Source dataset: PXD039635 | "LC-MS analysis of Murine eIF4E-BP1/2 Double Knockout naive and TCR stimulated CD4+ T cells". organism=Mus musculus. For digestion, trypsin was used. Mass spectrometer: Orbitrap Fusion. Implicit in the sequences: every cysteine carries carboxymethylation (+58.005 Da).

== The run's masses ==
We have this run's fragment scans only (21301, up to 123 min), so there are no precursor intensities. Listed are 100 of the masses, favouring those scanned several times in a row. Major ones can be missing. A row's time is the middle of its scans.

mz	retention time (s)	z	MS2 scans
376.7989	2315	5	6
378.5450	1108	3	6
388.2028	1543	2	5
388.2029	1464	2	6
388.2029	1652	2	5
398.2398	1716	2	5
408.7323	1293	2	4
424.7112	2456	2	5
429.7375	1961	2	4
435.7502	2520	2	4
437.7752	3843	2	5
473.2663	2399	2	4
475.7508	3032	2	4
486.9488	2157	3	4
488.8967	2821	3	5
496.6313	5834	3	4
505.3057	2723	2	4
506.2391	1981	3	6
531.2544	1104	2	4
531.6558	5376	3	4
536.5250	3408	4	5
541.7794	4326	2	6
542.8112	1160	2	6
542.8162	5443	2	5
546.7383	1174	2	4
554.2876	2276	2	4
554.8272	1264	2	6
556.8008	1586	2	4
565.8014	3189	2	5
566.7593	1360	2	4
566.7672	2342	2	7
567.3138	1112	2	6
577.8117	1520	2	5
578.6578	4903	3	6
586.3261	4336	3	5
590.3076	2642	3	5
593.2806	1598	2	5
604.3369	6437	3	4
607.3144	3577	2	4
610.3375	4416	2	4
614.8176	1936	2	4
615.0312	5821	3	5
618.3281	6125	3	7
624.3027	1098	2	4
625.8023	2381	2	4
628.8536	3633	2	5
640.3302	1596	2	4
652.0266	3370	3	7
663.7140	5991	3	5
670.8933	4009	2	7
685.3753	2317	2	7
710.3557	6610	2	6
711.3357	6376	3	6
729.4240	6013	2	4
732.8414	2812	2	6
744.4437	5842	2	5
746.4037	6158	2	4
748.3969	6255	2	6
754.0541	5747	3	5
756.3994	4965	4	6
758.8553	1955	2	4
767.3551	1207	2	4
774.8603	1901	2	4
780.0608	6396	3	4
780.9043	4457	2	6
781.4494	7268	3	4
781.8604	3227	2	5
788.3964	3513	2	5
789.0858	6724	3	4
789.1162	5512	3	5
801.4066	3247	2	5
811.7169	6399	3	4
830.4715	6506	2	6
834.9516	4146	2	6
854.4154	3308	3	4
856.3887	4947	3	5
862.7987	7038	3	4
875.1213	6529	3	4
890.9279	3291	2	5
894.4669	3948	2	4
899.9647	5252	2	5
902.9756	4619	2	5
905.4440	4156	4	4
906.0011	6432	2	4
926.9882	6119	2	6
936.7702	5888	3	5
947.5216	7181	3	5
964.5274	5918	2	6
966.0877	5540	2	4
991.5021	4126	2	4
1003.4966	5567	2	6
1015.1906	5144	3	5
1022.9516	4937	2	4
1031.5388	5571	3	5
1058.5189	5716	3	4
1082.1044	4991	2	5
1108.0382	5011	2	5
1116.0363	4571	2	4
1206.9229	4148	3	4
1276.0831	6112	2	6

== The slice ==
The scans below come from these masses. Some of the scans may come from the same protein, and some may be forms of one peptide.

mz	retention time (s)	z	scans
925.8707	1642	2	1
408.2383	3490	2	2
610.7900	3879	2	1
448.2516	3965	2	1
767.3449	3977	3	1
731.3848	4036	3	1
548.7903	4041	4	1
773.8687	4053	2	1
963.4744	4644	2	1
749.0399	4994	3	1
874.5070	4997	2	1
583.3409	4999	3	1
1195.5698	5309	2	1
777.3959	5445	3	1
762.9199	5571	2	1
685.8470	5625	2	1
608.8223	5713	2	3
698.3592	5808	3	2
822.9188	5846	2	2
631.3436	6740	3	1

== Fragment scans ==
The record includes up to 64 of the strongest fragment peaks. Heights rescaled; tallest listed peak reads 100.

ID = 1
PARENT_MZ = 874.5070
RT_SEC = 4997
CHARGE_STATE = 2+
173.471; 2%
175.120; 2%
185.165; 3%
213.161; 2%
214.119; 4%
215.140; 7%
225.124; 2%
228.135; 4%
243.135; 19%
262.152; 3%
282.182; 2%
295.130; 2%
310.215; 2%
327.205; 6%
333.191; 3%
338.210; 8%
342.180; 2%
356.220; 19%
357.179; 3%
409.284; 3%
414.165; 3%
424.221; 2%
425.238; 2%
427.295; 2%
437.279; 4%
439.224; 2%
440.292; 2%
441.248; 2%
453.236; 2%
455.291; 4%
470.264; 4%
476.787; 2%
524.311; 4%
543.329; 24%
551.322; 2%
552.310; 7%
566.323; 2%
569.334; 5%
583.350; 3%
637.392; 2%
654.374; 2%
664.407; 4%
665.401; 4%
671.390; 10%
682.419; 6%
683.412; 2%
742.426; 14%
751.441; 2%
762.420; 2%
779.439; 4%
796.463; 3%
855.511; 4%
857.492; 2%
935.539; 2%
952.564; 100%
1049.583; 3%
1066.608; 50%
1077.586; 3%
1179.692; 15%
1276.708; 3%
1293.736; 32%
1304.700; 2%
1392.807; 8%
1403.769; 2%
Call: ELLVNLNPIAQPLASR 99%
Annotated peaks: y1 = 175.12; y2 = 262.15; y3 = 333.19; y5 = 543.33; y6 = 671.39; y7 = 742.43; y8 = 855.51; y9 = 952.56; y9^2+ = 476.79; y10 = 1066.61; y11 = 1179.69; y12 = 1293.74; y13 = 1392.81; b2 = 243.14; b3 = 356.22; b4 = 455.29; b5 = 569.33; b6 = 682.42; b7 = 796.46; y9-NH3 = 935.54; y10-NH3 = 1049.58; y12-NH3 = 1276.71; b2-H2O = 225.12; b3-H2O = 338.21; b4-H2O = 437.28; b5-H2O = 551.32; b5-NH3 = 552.31; b6-H2O = 664.41; b7-NH3 = 779.44; a2 = 215.14; a4 = 427.30; internal-LV-CO = 185.17; internal-LV = 213.16; internal-VN = 214.12; internal-NL = 228.14; internal-PIA = 282.18; internal-LVN = 327.21; internal-NLN = 342.18; internal-LLVN = 440.29; internal-VNLN = 441.25

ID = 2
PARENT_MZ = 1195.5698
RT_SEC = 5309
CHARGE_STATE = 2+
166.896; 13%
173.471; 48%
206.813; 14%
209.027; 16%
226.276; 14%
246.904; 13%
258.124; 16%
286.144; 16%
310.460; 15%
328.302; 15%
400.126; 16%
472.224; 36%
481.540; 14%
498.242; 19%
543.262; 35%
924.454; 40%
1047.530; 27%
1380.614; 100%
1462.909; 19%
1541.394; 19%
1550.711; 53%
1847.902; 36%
Call: DVAWAPSIGLPTSTIASCSQDGR 60%; else none of these 40%
Annotated peaks: y13 = 1380.61; y18 = 1847.90; y18^2+ = 924.45; b3 = 286.14; b4 = 472.22; b5 = 543.26; internal-AW = 258.12

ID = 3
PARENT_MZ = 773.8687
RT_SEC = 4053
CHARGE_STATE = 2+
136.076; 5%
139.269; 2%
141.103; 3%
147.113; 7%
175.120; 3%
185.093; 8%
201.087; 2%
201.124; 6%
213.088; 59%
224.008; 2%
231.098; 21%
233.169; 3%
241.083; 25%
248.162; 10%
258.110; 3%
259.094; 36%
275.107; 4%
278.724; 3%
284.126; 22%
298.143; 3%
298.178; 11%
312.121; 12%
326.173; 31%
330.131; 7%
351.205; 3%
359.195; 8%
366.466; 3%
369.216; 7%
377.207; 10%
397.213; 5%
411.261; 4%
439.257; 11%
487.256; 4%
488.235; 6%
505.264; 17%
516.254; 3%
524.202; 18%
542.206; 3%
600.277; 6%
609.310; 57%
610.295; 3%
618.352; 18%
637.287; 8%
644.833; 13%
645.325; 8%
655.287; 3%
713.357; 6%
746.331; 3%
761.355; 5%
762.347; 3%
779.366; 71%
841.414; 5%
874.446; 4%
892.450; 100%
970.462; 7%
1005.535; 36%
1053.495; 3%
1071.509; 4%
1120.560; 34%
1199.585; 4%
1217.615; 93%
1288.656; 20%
Call: EEAPDILCLQETK 99%
Annotated peaks: y1 = 147.11; y2 = 248.16; y3 = 377.21; y4 = 505.26; y5 = 618.35; y6 = 779.37; y7 = 892.45; y8 = 1005.54; y9 = 1120.56; y10 = 1217.62; y10^2+ = 609.31; y11 = 1288.66; y11^2+ = 644.83; b2 = 259.09; b3 = 330.13; y3-H2O = 359.20; y4-H2O = 487.26; y4-NH3 = 488.24; y6-H2O = 761.36; y7-H2O = 874.45; b2-H2O = 241.08; b3-H2O = 312.12; b5-H2O = 524.20; b6-H2O = 637.29; a2 = 231.10; internal-PD-CO = 185.09; internal-EA = 201.09; internal-PD = 213.09; internal-QE = 258.11; internal-LC = 275.11; internal-APD = 284.13; internal-EAP = 298.14; internal-PDI = 326.17; internal-APDI = 397.21; internal-PDIL = 439.26; internal-LCLQ = 516.25; internal-PDILC = 600.28; internal-PDILCL = 713.36

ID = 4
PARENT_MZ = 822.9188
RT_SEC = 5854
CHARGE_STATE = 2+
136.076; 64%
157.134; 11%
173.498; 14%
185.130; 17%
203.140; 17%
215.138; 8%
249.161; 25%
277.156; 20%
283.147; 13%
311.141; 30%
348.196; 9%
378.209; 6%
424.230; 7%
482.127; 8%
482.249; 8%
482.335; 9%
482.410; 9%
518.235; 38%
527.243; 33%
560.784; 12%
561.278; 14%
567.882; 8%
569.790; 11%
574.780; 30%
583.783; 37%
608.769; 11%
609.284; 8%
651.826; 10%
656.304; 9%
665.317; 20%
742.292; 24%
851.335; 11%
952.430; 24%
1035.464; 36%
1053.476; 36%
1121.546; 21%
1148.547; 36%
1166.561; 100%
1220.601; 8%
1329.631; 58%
Call: ALGSDHCPITLYLAL 99%
Annotated peaks: y2 = 203.14; b2 = 185.13; b7 = 742.29; b9 = 952.43; b10 = 1053.48; b10^2+ = 527.24; b11 = 1166.56; b11^2+ = 583.78; b12 = 1329.63; b12^2+ = 665.32; b10-H2O = 1035.46; b10-H2O^2+ = 518.24; b11-H2O = 1148.55; b11-H2O^2+ = 574.78; b12-H2O^2+ = 656.30; a2 = 157.13; internal-LY-CO = 249.16; internal-LY = 277.16; internal-YLA = 348.20; internal-TLY = 378.21; Imm-Y = 136.08

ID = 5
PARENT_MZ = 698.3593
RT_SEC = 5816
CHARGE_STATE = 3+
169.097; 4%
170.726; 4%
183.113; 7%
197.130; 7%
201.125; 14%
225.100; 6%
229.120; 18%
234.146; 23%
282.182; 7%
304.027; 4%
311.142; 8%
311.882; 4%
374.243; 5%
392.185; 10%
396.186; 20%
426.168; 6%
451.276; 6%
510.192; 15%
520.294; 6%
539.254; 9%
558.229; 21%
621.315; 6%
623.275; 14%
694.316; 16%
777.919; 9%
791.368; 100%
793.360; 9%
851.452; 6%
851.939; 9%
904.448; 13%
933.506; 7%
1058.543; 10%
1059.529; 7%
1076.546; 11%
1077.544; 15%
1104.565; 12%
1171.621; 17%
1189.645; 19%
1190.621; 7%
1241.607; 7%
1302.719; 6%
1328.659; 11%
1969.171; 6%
Call: LDYFLLSHSLLPALCDSK 99%
Annotated peaks: y2 = 234.15; y4 = 510.19; y5 = 623.28; y6 = 694.32; y7 = 791.37; y7^2+ = 396.19; y8 = 904.45; y10 = 1104.57; y11^2+ = 621.32; y12 = 1328.66; y14^2+ = 777.92; y15^2+ = 851.45; b2 = 229.12; b3 = 392.19; b4 = 539.25; b9 = 1076.55; b10 = 1189.65; b11 = 1302.72; b9-H2O = 1058.54; b10-H2O = 1171.62; a2 = 201.13; internal-PA = 169.10; internal-SH = 225.10; internal-LPA = 282.18; internal-YF = 311.14; internal-DYF = 426.17; internal-PALCD = 558.23; b9 13C = 1077.54

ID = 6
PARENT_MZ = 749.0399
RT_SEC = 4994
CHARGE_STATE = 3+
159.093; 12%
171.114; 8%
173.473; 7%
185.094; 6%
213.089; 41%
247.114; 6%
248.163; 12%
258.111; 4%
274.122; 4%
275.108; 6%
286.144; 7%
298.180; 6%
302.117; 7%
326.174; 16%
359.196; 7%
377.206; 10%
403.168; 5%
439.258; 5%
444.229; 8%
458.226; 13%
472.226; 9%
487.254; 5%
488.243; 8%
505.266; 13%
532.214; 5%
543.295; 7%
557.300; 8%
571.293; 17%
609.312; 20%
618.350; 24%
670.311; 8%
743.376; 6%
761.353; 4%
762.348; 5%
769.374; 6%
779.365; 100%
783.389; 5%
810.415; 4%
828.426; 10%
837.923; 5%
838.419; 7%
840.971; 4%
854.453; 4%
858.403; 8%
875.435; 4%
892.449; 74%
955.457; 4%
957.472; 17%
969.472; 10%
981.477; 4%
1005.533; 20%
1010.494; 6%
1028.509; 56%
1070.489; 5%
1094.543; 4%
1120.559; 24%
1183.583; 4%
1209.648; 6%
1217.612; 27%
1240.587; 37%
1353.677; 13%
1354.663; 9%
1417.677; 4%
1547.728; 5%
Against scan 3, the neutral mass is about 698.38 Da heavier. Shared peaks include scan 3's y4, y5, y6, y7, y8, y9, y10 and y10^2+. Moved by the same mass: that scan's b2 to 957.47 (b8 here), b3 to 1028.51 (b9 here).
Call: GLDWVKEEAPDILCLQETK 99%
Annotated peaks: y2 = 248.16; y3 = 377.21; y4 = 505.27; y5 = 618.35; y6 = 779.37; y7 = 892.45; y8 = 1005.53; y9 = 1120.56; y10 = 1217.61; y10^2+ = 609.31; y12 = 1417.68; y14^2+ = 837.92; y18^2+ = 1094.54; b2 = 171.11; b3 = 286.14; b4 = 472.23; b5 = 571.29; b7 = 828.43; b8 = 957.47; b9 = 1028.51; b11 = 1240.59; b12 = 1353.68; y3-H2O = 359.20; y4-H2O = 487.25; y4-NH3 = 488.24; y6-H2O = 761.35; y6-NH3 = 762.35; y7-NH3 = 875.44; b7-H2O = 810.42; b9-H2O = 1010.49; a4 = 444.23; a5 = 543.30; p-NH3^3+ = 743.38; internal-PD-CO = 185.09; internal-PD = 213.09; internal-LC-CO = 247.11; internal-QE = 258.11; internal-DW-CO = 274.12; internal-LC = 275.11; internal-DW = 302.12; internal-PDI = 326.17; internal-CLQ = 403.17; internal-PDIL = 439.26; internal-KEEA = 458.23; internal-CLQE = 532.21; Imm-W = 159.09; y14^2+ 13C = 838.42

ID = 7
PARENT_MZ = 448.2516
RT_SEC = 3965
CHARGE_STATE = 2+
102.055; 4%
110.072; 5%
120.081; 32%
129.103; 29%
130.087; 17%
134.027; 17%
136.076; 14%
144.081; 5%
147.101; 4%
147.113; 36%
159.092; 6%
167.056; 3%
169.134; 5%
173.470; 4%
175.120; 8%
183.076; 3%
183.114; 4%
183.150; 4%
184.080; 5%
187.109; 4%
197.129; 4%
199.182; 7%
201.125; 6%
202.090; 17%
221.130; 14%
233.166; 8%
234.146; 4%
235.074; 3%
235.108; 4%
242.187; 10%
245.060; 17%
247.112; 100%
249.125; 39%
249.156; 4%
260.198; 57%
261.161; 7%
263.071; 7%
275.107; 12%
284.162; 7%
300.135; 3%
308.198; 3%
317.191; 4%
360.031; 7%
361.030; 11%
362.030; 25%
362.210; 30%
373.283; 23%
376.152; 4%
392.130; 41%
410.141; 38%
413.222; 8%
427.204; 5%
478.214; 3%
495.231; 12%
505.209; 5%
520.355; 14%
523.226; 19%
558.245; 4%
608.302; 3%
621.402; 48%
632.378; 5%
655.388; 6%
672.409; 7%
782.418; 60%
Call: LCTFILK 99%
Annotated peaks: y1 = 147.11; y2 = 260.20; y3 = 373.28; y4 = 520.36; y5 = 621.40; y6 = 782.42; b2 = 275.11; b3 = 376.15; b4 = 523.23; y1-H2O = 129.10; y1-NH3 = 130.09; y2-H2O = 242.19; b4-H2O = 505.21; a2 = 247.11; a4 = 495.23; internal-TF-CO = 221.13; internal-FI-CO = 233.17; internal-CT-CO = 235.07; internal-CT-H2O = 245.06; internal-TF = 249.13; internal-FI = 261.16; internal-CT = 263.07; internal-TFI = 362.21; internal-CTF-H2O = 392.13; internal-CTF = 410.14; Imm-F = 120.08

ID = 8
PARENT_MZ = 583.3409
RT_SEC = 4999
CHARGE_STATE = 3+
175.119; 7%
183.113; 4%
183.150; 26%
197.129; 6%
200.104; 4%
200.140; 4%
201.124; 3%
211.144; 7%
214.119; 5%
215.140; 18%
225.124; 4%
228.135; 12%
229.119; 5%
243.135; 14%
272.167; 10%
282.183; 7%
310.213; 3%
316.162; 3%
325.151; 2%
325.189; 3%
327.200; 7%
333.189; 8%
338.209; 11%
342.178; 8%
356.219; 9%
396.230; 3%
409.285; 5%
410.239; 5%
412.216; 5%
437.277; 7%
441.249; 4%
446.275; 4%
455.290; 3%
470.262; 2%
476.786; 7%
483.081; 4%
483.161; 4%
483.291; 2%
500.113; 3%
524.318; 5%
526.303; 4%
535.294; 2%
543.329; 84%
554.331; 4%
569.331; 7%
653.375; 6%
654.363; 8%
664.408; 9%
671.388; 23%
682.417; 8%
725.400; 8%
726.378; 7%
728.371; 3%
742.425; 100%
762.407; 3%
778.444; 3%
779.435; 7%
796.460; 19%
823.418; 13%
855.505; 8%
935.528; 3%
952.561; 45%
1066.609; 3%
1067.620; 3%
Same neutral mass as scan 1, at another charge and at about the same time. Shared peaks include scan 1's y3, y5, y6, y7, y8, y9, y9^2+ and y10.
Call: ELLVNLNPIAQPLASR 99%
Annotated peaks: y1 = 175.12; y3 = 333.19; y4 = 446.28; y5 = 543.33; y5^2+ = 272.17; y6 = 671.39; y7 = 742.43; y8 = 855.51; y9 = 952.56; y9^2+ = 476.79; y10 = 1066.61; b2 = 243.14; b3 = 356.22; b4 = 455.29; b5 = 569.33; b6 = 682.42; b7 = 796.46; y3-NH3 = 316.16; y5-NH3 = 526.30; y6-H2O = 653.38; y6-NH3 = 654.36; y7-NH3 = 725.40; y9-NH3 = 935.53; b2-H2O = 225.12; b3-H2O = 338.21; b4-H2O = 437.28; b6-H2O = 664.41; b7-H2O = 778.44; b7-NH3 = 779.44; a2 = 215.14; internal-PI-CO = 183.15; internal-AQ = 200.10; internal-NL-CO = 200.14; internal-PI = 211.14; internal-VN = 214.12; internal-NL = 228.14; internal-PIA = 282.18; internal-LNP = 325.19; internal-NLN = 342.18; internal-PIAQ = 410.24; internal-VNLN = 441.25; y10 13C = 1067.62

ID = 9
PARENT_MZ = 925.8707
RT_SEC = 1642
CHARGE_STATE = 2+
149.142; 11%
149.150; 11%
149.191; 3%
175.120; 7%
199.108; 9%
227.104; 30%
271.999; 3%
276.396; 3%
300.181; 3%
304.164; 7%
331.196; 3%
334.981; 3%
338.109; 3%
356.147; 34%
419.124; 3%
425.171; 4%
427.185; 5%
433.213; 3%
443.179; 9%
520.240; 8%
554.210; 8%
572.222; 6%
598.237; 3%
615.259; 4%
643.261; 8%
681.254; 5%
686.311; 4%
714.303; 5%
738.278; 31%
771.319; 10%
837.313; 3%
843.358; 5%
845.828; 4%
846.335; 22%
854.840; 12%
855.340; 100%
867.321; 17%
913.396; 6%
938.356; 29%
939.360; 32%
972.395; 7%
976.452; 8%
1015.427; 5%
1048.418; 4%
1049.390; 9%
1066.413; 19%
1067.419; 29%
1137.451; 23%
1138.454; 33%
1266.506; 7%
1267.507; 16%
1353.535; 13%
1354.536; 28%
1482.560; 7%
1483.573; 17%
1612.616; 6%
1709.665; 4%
Call: AAPEESEAQAEGCSEER 99%
Annotated peaks: y1 = 175.12; y2 = 304.16; y3 = 433.21; y4 = 520.24; y5 = 681.25; y6 = 738.28; y7 = 867.32; y8 = 938.36; y9 = 1066.41; y10 = 1137.45; y11 = 1266.51; y12 = 1353.54; y13 = 1482.56; y15^2+ = 854.84; b7 = 714.30; b9 = 913.40; y9-H2O = 1048.42; y9-NH3 = 1049.39; y15-H2O^2+ = 845.83; y15-NH3^2+ = 846.34; internal-PEE = 356.15; internal-AEGC = 419.12; internal-APEE = 427.19; internal-PEES = 443.18; internal-PEESE = 572.22; internal-PEESEA = 643.26; y8 13C = 939.36; y10 13C = 1138.45

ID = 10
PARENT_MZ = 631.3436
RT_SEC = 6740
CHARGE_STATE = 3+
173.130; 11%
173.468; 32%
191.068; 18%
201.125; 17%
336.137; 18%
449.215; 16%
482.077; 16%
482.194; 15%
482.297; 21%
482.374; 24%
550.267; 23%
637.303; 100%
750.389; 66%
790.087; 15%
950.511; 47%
Call: LSNQVSTIVSLLSTLCR 90%
Annotated peaks: y2 = 336.14; y4 = 550.27; y5 = 637.30; y6 = 750.39; y8 = 950.51; b2 = 201.13; a2 = 173.13

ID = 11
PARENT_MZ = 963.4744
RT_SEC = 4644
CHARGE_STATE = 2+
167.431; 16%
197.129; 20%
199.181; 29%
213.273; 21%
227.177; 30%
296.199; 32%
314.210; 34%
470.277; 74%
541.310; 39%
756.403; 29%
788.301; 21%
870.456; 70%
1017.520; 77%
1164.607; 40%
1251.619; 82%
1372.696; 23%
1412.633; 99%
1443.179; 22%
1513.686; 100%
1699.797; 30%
Call: LLQEKHDQAAESAQAMR 60%; else none of these 40%
Annotated peaks: y15 = 1699.80; b2 = 227.18; a2 = 199.18

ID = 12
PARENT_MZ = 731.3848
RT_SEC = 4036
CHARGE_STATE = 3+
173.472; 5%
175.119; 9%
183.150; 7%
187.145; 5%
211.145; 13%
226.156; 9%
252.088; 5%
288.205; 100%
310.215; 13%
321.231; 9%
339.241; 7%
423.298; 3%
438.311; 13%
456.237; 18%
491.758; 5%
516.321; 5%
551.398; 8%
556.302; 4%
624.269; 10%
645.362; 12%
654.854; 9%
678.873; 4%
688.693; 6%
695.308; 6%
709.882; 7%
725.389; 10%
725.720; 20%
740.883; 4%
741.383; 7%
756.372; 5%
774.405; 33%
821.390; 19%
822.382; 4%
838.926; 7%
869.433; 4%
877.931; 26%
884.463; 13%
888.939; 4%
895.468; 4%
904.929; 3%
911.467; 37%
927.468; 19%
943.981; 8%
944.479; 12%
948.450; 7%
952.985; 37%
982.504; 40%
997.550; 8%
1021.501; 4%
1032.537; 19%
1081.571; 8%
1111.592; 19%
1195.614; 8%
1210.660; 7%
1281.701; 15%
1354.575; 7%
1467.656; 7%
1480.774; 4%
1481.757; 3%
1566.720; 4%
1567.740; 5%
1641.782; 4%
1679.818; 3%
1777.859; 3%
Call: KPLVLCGDLNVAHEEIDLR 99%
Annotated peaks: y1 = 175.12; y2 = 288.21; y4 = 516.32; y5 = 645.36; y6 = 774.41; y7 = 911.47; y7^2+ = 456.24; y8 = 982.50; y8^2+ = 491.76; y9 = 1081.57; y10 = 1195.61; y11^2+ = 654.85; y13^2+ = 740.88; y14 = 1641.78; y14^2+ = 821.39; y15^2+ = 877.93; y16^2+ = 927.47; y18^2+ = 1032.54; y18^3+ = 688.69; b2 = 226.16; b3 = 339.24; b4 = 438.31; b5 = 551.40; b8 = 884.46; b9 = 997.55; b10 = 1111.59; b10^2+ = 556.30; b11 = 1210.66; b12 = 1281.70; b13^2+ = 709.88; b15^2+ = 838.93; b16^2+ = 895.47; b17^2+ = 952.99; b3-H2O = 321.23; b4-NH3^2+ = 211.15; b17-H2O^2+ = 943.98; b17-NH3^2+ = 944.48; p-H2O^3+ = 725.39; p-NH3^3+ = 725.72; internal-PLV = 310.22; internal-PLVL = 423.30

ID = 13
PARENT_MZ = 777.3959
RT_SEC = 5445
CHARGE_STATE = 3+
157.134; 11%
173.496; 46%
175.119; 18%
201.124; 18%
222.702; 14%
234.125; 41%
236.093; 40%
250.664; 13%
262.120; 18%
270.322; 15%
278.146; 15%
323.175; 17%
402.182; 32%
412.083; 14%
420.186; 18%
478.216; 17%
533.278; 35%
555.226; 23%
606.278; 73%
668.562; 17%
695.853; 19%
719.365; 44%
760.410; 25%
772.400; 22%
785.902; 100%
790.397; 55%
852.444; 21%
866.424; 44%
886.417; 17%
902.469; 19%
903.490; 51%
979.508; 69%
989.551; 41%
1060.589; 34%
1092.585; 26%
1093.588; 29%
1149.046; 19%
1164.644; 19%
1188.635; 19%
Call: NFSAIINPPQACILAIGASEDK 90%
Annotated peaks: y4 = 478.22; y6 = 606.28; y7 = 719.37; y8 = 790.40; y9 = 903.49; y15^2+ = 785.90; b2 = 262.12; b4 = 420.19; b5 = 533.28; b7 = 760.41; y8-H2O = 772.40; b4-H2O = 402.18; a2 = 234.13; internal-PPQ = 323.18; internal-PPQAC = 555.23

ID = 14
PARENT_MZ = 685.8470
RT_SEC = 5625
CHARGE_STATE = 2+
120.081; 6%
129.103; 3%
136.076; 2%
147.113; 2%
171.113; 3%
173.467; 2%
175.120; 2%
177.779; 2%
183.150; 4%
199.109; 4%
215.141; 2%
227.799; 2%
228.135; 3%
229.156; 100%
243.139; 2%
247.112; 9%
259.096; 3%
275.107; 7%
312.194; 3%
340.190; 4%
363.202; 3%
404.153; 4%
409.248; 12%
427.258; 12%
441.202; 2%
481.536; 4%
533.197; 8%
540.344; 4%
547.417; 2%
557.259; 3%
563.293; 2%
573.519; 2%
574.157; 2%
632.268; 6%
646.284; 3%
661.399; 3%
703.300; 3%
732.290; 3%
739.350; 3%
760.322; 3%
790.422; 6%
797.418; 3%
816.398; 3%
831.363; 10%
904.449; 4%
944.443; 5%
Call: CLEEVQALPTPL 99%
Annotated peaks: y2 = 229.16; y4 = 427.26; y5 = 540.34; b2 = 275.11; b3 = 404.15; b4 = 533.20; b5 = 632.27; b6 = 760.32; b7 = 831.36; b8 = 944.44; y3-H2O = 312.19; y4-H2O = 409.25; a2 = 247.11; internal-PT-CO = 171.11; internal-PT = 199.11; internal-VQ = 228.14; internal-EE = 259.10

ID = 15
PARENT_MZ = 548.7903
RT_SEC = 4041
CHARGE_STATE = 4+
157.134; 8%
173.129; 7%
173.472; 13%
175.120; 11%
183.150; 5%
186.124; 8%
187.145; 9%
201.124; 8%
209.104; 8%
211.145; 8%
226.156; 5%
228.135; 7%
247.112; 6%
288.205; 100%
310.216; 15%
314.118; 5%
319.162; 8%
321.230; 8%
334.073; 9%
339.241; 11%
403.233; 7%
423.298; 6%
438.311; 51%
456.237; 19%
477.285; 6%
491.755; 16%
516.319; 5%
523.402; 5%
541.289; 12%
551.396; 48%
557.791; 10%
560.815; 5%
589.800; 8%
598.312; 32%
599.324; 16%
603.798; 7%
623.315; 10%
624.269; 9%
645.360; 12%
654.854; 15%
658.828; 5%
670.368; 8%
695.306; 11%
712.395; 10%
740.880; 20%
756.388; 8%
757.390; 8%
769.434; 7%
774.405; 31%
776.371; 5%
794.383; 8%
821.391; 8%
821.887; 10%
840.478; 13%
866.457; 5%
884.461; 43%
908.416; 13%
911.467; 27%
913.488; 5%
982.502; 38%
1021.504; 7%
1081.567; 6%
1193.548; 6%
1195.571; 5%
Same neutral mass as scan 12, in a different charge state and at about the same time. The peaks in common include that scan's y7, y7^2+, y8, y8^2+, y9, y11^2+, y13^2+ and y14^2+.
Call: KPLVLCGDLNVAHEEIDLR 99%
Annotated peaks: y1 = 175.12; y2 = 288.21; y3 = 403.23; y4 = 516.32; y5 = 645.36; y6 = 774.41; y7 = 911.47; y7^2+ = 456.24; y8 = 982.50; y8^2+ = 491.76; y9 = 1081.57; y9^2+ = 541.29; y10^2+ = 598.31; y11^2+ = 654.85; y13^2+ = 740.88; y14^2+ = 821.39; b2 = 226.16; b3 = 339.24; b4 = 438.31; b5 = 551.40; b7 = 769.43; b8 = 884.46; y6-H2O = 756.39; y10-NH3^2+ = 589.80; b3-H2O = 321.23; b4-NH3^2+ = 211.15; b8-H2O = 866.46; a5 = 523.40; internal-AH = 209.10; internal-LN = 228.14; internal-PLV = 310.22; internal-CGD = 334.07; internal-PLVL = 423.30; y14^2+ 13C = 821.89

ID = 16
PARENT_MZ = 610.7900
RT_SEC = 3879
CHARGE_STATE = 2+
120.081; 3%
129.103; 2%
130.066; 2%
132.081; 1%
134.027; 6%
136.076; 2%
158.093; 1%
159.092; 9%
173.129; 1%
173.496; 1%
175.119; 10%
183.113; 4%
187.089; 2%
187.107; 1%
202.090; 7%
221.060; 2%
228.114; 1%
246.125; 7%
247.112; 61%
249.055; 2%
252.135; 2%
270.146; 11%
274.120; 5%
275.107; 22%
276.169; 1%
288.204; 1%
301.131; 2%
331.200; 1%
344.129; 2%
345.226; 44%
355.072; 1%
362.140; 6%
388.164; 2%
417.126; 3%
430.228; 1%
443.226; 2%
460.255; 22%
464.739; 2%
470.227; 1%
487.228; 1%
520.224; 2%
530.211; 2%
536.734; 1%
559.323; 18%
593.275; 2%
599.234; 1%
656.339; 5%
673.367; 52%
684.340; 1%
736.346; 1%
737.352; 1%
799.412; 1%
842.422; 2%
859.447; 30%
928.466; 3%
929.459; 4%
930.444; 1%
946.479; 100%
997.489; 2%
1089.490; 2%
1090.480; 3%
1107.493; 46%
Call: ICSWNVDGLR 99%
Annotated peaks: y1 = 175.12; y2 = 288.20; y3 = 345.23; y4 = 460.26; y5 = 559.32; y6 = 673.37; y7 = 859.45; y7^2+ = 430.23; y8 = 946.48; y9 = 1107.49; b2 = 275.11; b3 = 362.14; y1-NH3 = 158.09; y4-NH3 = 443.23; y6-NH3 = 656.34; y7-NH3 = 842.42; y8-H2O = 928.47; y8-NH3 = 929.46; y8-H2O^2+ = 464.74; y9-H2O = 1089.49; b3-H2O = 344.13; b4-H2O = 530.21; a2 = 247.11; internal-CS-CO = 221.06; internal-SW-CO = 246.13; internal-CS = 249.06; internal-SW = 274.12; internal-WN = 301.13; internal-SWN = 388.16; Imm-W = 159.09

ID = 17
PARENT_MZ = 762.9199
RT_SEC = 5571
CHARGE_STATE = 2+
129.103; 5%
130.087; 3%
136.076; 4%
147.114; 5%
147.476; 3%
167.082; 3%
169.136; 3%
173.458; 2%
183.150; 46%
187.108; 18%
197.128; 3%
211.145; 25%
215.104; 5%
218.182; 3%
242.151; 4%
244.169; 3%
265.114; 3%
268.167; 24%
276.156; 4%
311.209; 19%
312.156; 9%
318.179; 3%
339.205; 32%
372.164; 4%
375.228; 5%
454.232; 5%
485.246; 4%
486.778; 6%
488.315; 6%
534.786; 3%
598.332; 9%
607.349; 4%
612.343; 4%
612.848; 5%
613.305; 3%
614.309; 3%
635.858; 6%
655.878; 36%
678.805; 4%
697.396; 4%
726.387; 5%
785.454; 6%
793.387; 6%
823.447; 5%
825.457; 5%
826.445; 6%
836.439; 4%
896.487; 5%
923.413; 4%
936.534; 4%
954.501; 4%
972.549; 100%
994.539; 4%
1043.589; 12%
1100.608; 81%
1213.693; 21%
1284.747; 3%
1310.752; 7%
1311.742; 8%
Call: DVPLGAPLCIIVEK 99%
Annotated peaks: y1 = 147.11; y2 = 276.16; y3 = 375.23; y4 = 488.32; y8 = 972.55; y8^2+ = 486.78; y9 = 1043.59; y10 = 1100.61; y11 = 1213.69; y11^2+ = 607.35; y12 = 1310.75; y12^2+ = 655.88; b2 = 215.10; b3 = 312.16; y1-H2O = 129.10; y1-NH3 = 130.09; a2 = 187.11; internal-VP-CO = 169.14; internal-PL-CO = 183.15; internal-VP = 197.13; internal-PL = 211.15; internal-LGA = 242.15; internal-PLG = 268.17; internal-PLGA = 339.21; internal-PLC = 372.16; internal-PLCI = 485.25; internal-PLCII = 598.33; internal-PLCIIV = 697.40

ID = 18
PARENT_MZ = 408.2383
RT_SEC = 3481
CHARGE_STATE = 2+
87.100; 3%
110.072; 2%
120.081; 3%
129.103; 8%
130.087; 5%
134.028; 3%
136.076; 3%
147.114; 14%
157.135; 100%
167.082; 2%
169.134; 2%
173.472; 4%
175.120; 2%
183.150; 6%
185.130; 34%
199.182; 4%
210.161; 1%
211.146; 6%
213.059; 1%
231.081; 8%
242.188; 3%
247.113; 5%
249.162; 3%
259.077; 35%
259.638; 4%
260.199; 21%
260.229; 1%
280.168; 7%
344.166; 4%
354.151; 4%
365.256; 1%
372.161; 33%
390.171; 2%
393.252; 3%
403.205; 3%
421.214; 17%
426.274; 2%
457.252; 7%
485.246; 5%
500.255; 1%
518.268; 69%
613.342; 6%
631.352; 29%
Call: AILPCIK 50%; else AIIPCIK 50%
The I/L forms fit the peaks equally well.
Annotated peaks, assuming the first: y1 = 147.11; y2 = 260.20; y3 = 421.21; y4 = 518.27; y4^2+ = 259.64; y5 = 631.35; b2 = 185.13; y1-H2O = 129.10; y1-NH3 = 130.09; y2-H2O = 242.19; y3-H2O = 403.21; y4-H2O = 500.26; a2 = 157.14; internal-LP-CO = 183.15; internal-LP = 211.15; internal-PC-CO = 231.08; internal-PC = 259.08; internal-LPC = 372.16; internal-ILPC = 485.25

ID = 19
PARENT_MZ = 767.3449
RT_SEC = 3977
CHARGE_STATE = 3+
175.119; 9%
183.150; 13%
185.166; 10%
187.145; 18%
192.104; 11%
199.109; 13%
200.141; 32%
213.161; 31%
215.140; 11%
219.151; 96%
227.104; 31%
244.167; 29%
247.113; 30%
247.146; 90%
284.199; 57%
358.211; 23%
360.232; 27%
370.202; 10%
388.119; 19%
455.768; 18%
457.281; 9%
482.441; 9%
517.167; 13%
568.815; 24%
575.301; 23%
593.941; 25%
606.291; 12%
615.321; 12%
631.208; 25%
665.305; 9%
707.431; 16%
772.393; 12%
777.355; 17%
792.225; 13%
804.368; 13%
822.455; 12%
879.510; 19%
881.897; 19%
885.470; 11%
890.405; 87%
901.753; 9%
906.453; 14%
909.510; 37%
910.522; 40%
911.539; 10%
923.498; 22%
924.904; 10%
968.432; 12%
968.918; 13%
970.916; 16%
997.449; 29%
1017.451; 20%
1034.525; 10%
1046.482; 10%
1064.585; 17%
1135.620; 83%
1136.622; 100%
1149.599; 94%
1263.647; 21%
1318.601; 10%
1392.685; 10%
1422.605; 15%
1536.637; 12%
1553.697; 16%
Call: FVLCPECENPETDLHVNPK 99%
Annotated peaks: y2 = 244.17; y3 = 358.21; y4 = 457.28; y6 = 707.43; y7 = 822.46; y8 = 923.50; y10 = 1149.60; y10^2+ = 575.30; y11 = 1263.65; y12 = 1392.69; y13 = 1553.70; y13^2+ = 777.36; y15^2+ = 890.41; y16^2+ = 970.92; b2 = 247.15; b3 = 360.23; y9-H2O = 1034.53; y15-NH3^2+ = 881.90; a2 = 219.15; internal-VL-CO = 185.17; internal-PE-CO = 199.11; internal-VL = 213.16; internal-PE = 227.10; internal-CPE = 388.12; internal-PECE = 517.17; internal-PECEN = 631.21

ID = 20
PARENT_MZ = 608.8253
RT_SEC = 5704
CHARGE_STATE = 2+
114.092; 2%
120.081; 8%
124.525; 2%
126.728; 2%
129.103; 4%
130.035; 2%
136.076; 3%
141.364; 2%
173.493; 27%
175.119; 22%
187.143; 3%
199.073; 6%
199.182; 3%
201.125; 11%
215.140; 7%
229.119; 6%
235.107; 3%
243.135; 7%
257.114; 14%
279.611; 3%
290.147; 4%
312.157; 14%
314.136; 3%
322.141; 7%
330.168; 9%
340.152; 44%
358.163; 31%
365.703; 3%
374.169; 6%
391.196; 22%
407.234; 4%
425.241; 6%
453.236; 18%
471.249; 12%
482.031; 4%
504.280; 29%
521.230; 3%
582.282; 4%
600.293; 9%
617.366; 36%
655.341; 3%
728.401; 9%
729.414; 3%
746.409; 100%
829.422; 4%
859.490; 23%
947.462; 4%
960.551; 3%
Call: IEDLETILDR 40%; else IEDLTEILDR 30%; else none of these 30%
Two adjacent residues could be the other way round.
Annotated peaks, assuming the first: y1 = 175.12; y2 = 290.15; y5 = 617.37; y6 = 746.41; y7 = 859.49; b2 = 243.14; b3 = 358.16; b4 = 471.25; b5 = 600.29; y6-H2O = 728.40; b3-H2O = 340.15; b4-H2O = 453.24; b5-H2O = 582.28; a2 = 215.14; a3 = 330.17; internal-DL-CO = 201.13; internal-DL = 229.12

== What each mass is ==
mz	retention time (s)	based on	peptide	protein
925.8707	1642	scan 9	AAPEESEAQAEGCSEER	Nhp2
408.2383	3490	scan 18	AILPCIK (I or L uncertain)	Eif4a1 (or a close relative)
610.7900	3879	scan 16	ICSWNVDGLR	Apex1
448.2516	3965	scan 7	LCTFILK	Eif5
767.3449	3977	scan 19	FVLCPECENPETDLHVNPK	Eif5
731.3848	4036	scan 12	KPLVLCGDLNVAHEEIDLR	Apex1
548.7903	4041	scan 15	KPLVLCGDLNVAHEEIDLR	Apex1
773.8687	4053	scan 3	EEAPDILCLQETK	Apex1
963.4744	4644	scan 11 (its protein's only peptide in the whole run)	LLQEKHDQAAESAQAMR (uncertain)	Golgb1, if the peptide is right (rests on one peptide)
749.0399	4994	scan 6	GLDWVKEEAPDILCLQETK	Apex1
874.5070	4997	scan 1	ELLVNLNPIAQPLASR	Nhp2
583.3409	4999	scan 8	ELLVNLNPIAQPLASR	Nhp2
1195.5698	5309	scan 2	DVAWAPSIGLPTSTIASCSQDGR (uncertain)	Sec13, if the peptide is right
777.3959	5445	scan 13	NFSAIINPPQACILAIGASEDK	Dlat
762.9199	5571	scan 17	DVPLGAPLCIIVEK	Dlat
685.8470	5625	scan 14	CLEEVQALPTPL	Nhp2
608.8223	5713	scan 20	IEDLETILDR (only a guess)	-
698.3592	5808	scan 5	LDYFLLSHSLLPALCDSK	Apex1
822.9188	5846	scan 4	ALGSDHCPITLYLAL	Apex1
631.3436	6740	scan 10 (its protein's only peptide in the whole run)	LSNQVSTIVSLLSTLCR	Hectd1 (rests on one peptide)

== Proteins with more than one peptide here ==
- Scans 1, 8, 9 and 14: 3 peptides of H/ACA ribonucleoprotein complex subunit 2 (Nhp2, Q9CRB2). These scans cover residues 6-22, 26-41 and 142-153 of its 153 residues.
- Scans 3, 4, 5, 6, 12, 15 and 16: 6 peptides of DNA repair nuclease/redox regulator APEX1 (Apex1, P28352). These scans cover residues 63-72, 79-97, 202-220, 281-298 and 303-317 of its 317 residues.
- Scans 7 and 19: 2 peptides of Eukaryotic translation initiation factor 5 (Eif5, P59325). These scans cover residues 96-114 and 137-143 of its 429 residues.
- Scans 13 and 17: 2 peptides of Dihydrolipoyllysine-residue acetyltransferase component of pyruvate dehydrogenase complex, mitochondrial (Dlat, Q8BMF4). These scans cover residues 282-295 and 570-591 of its 642 residues.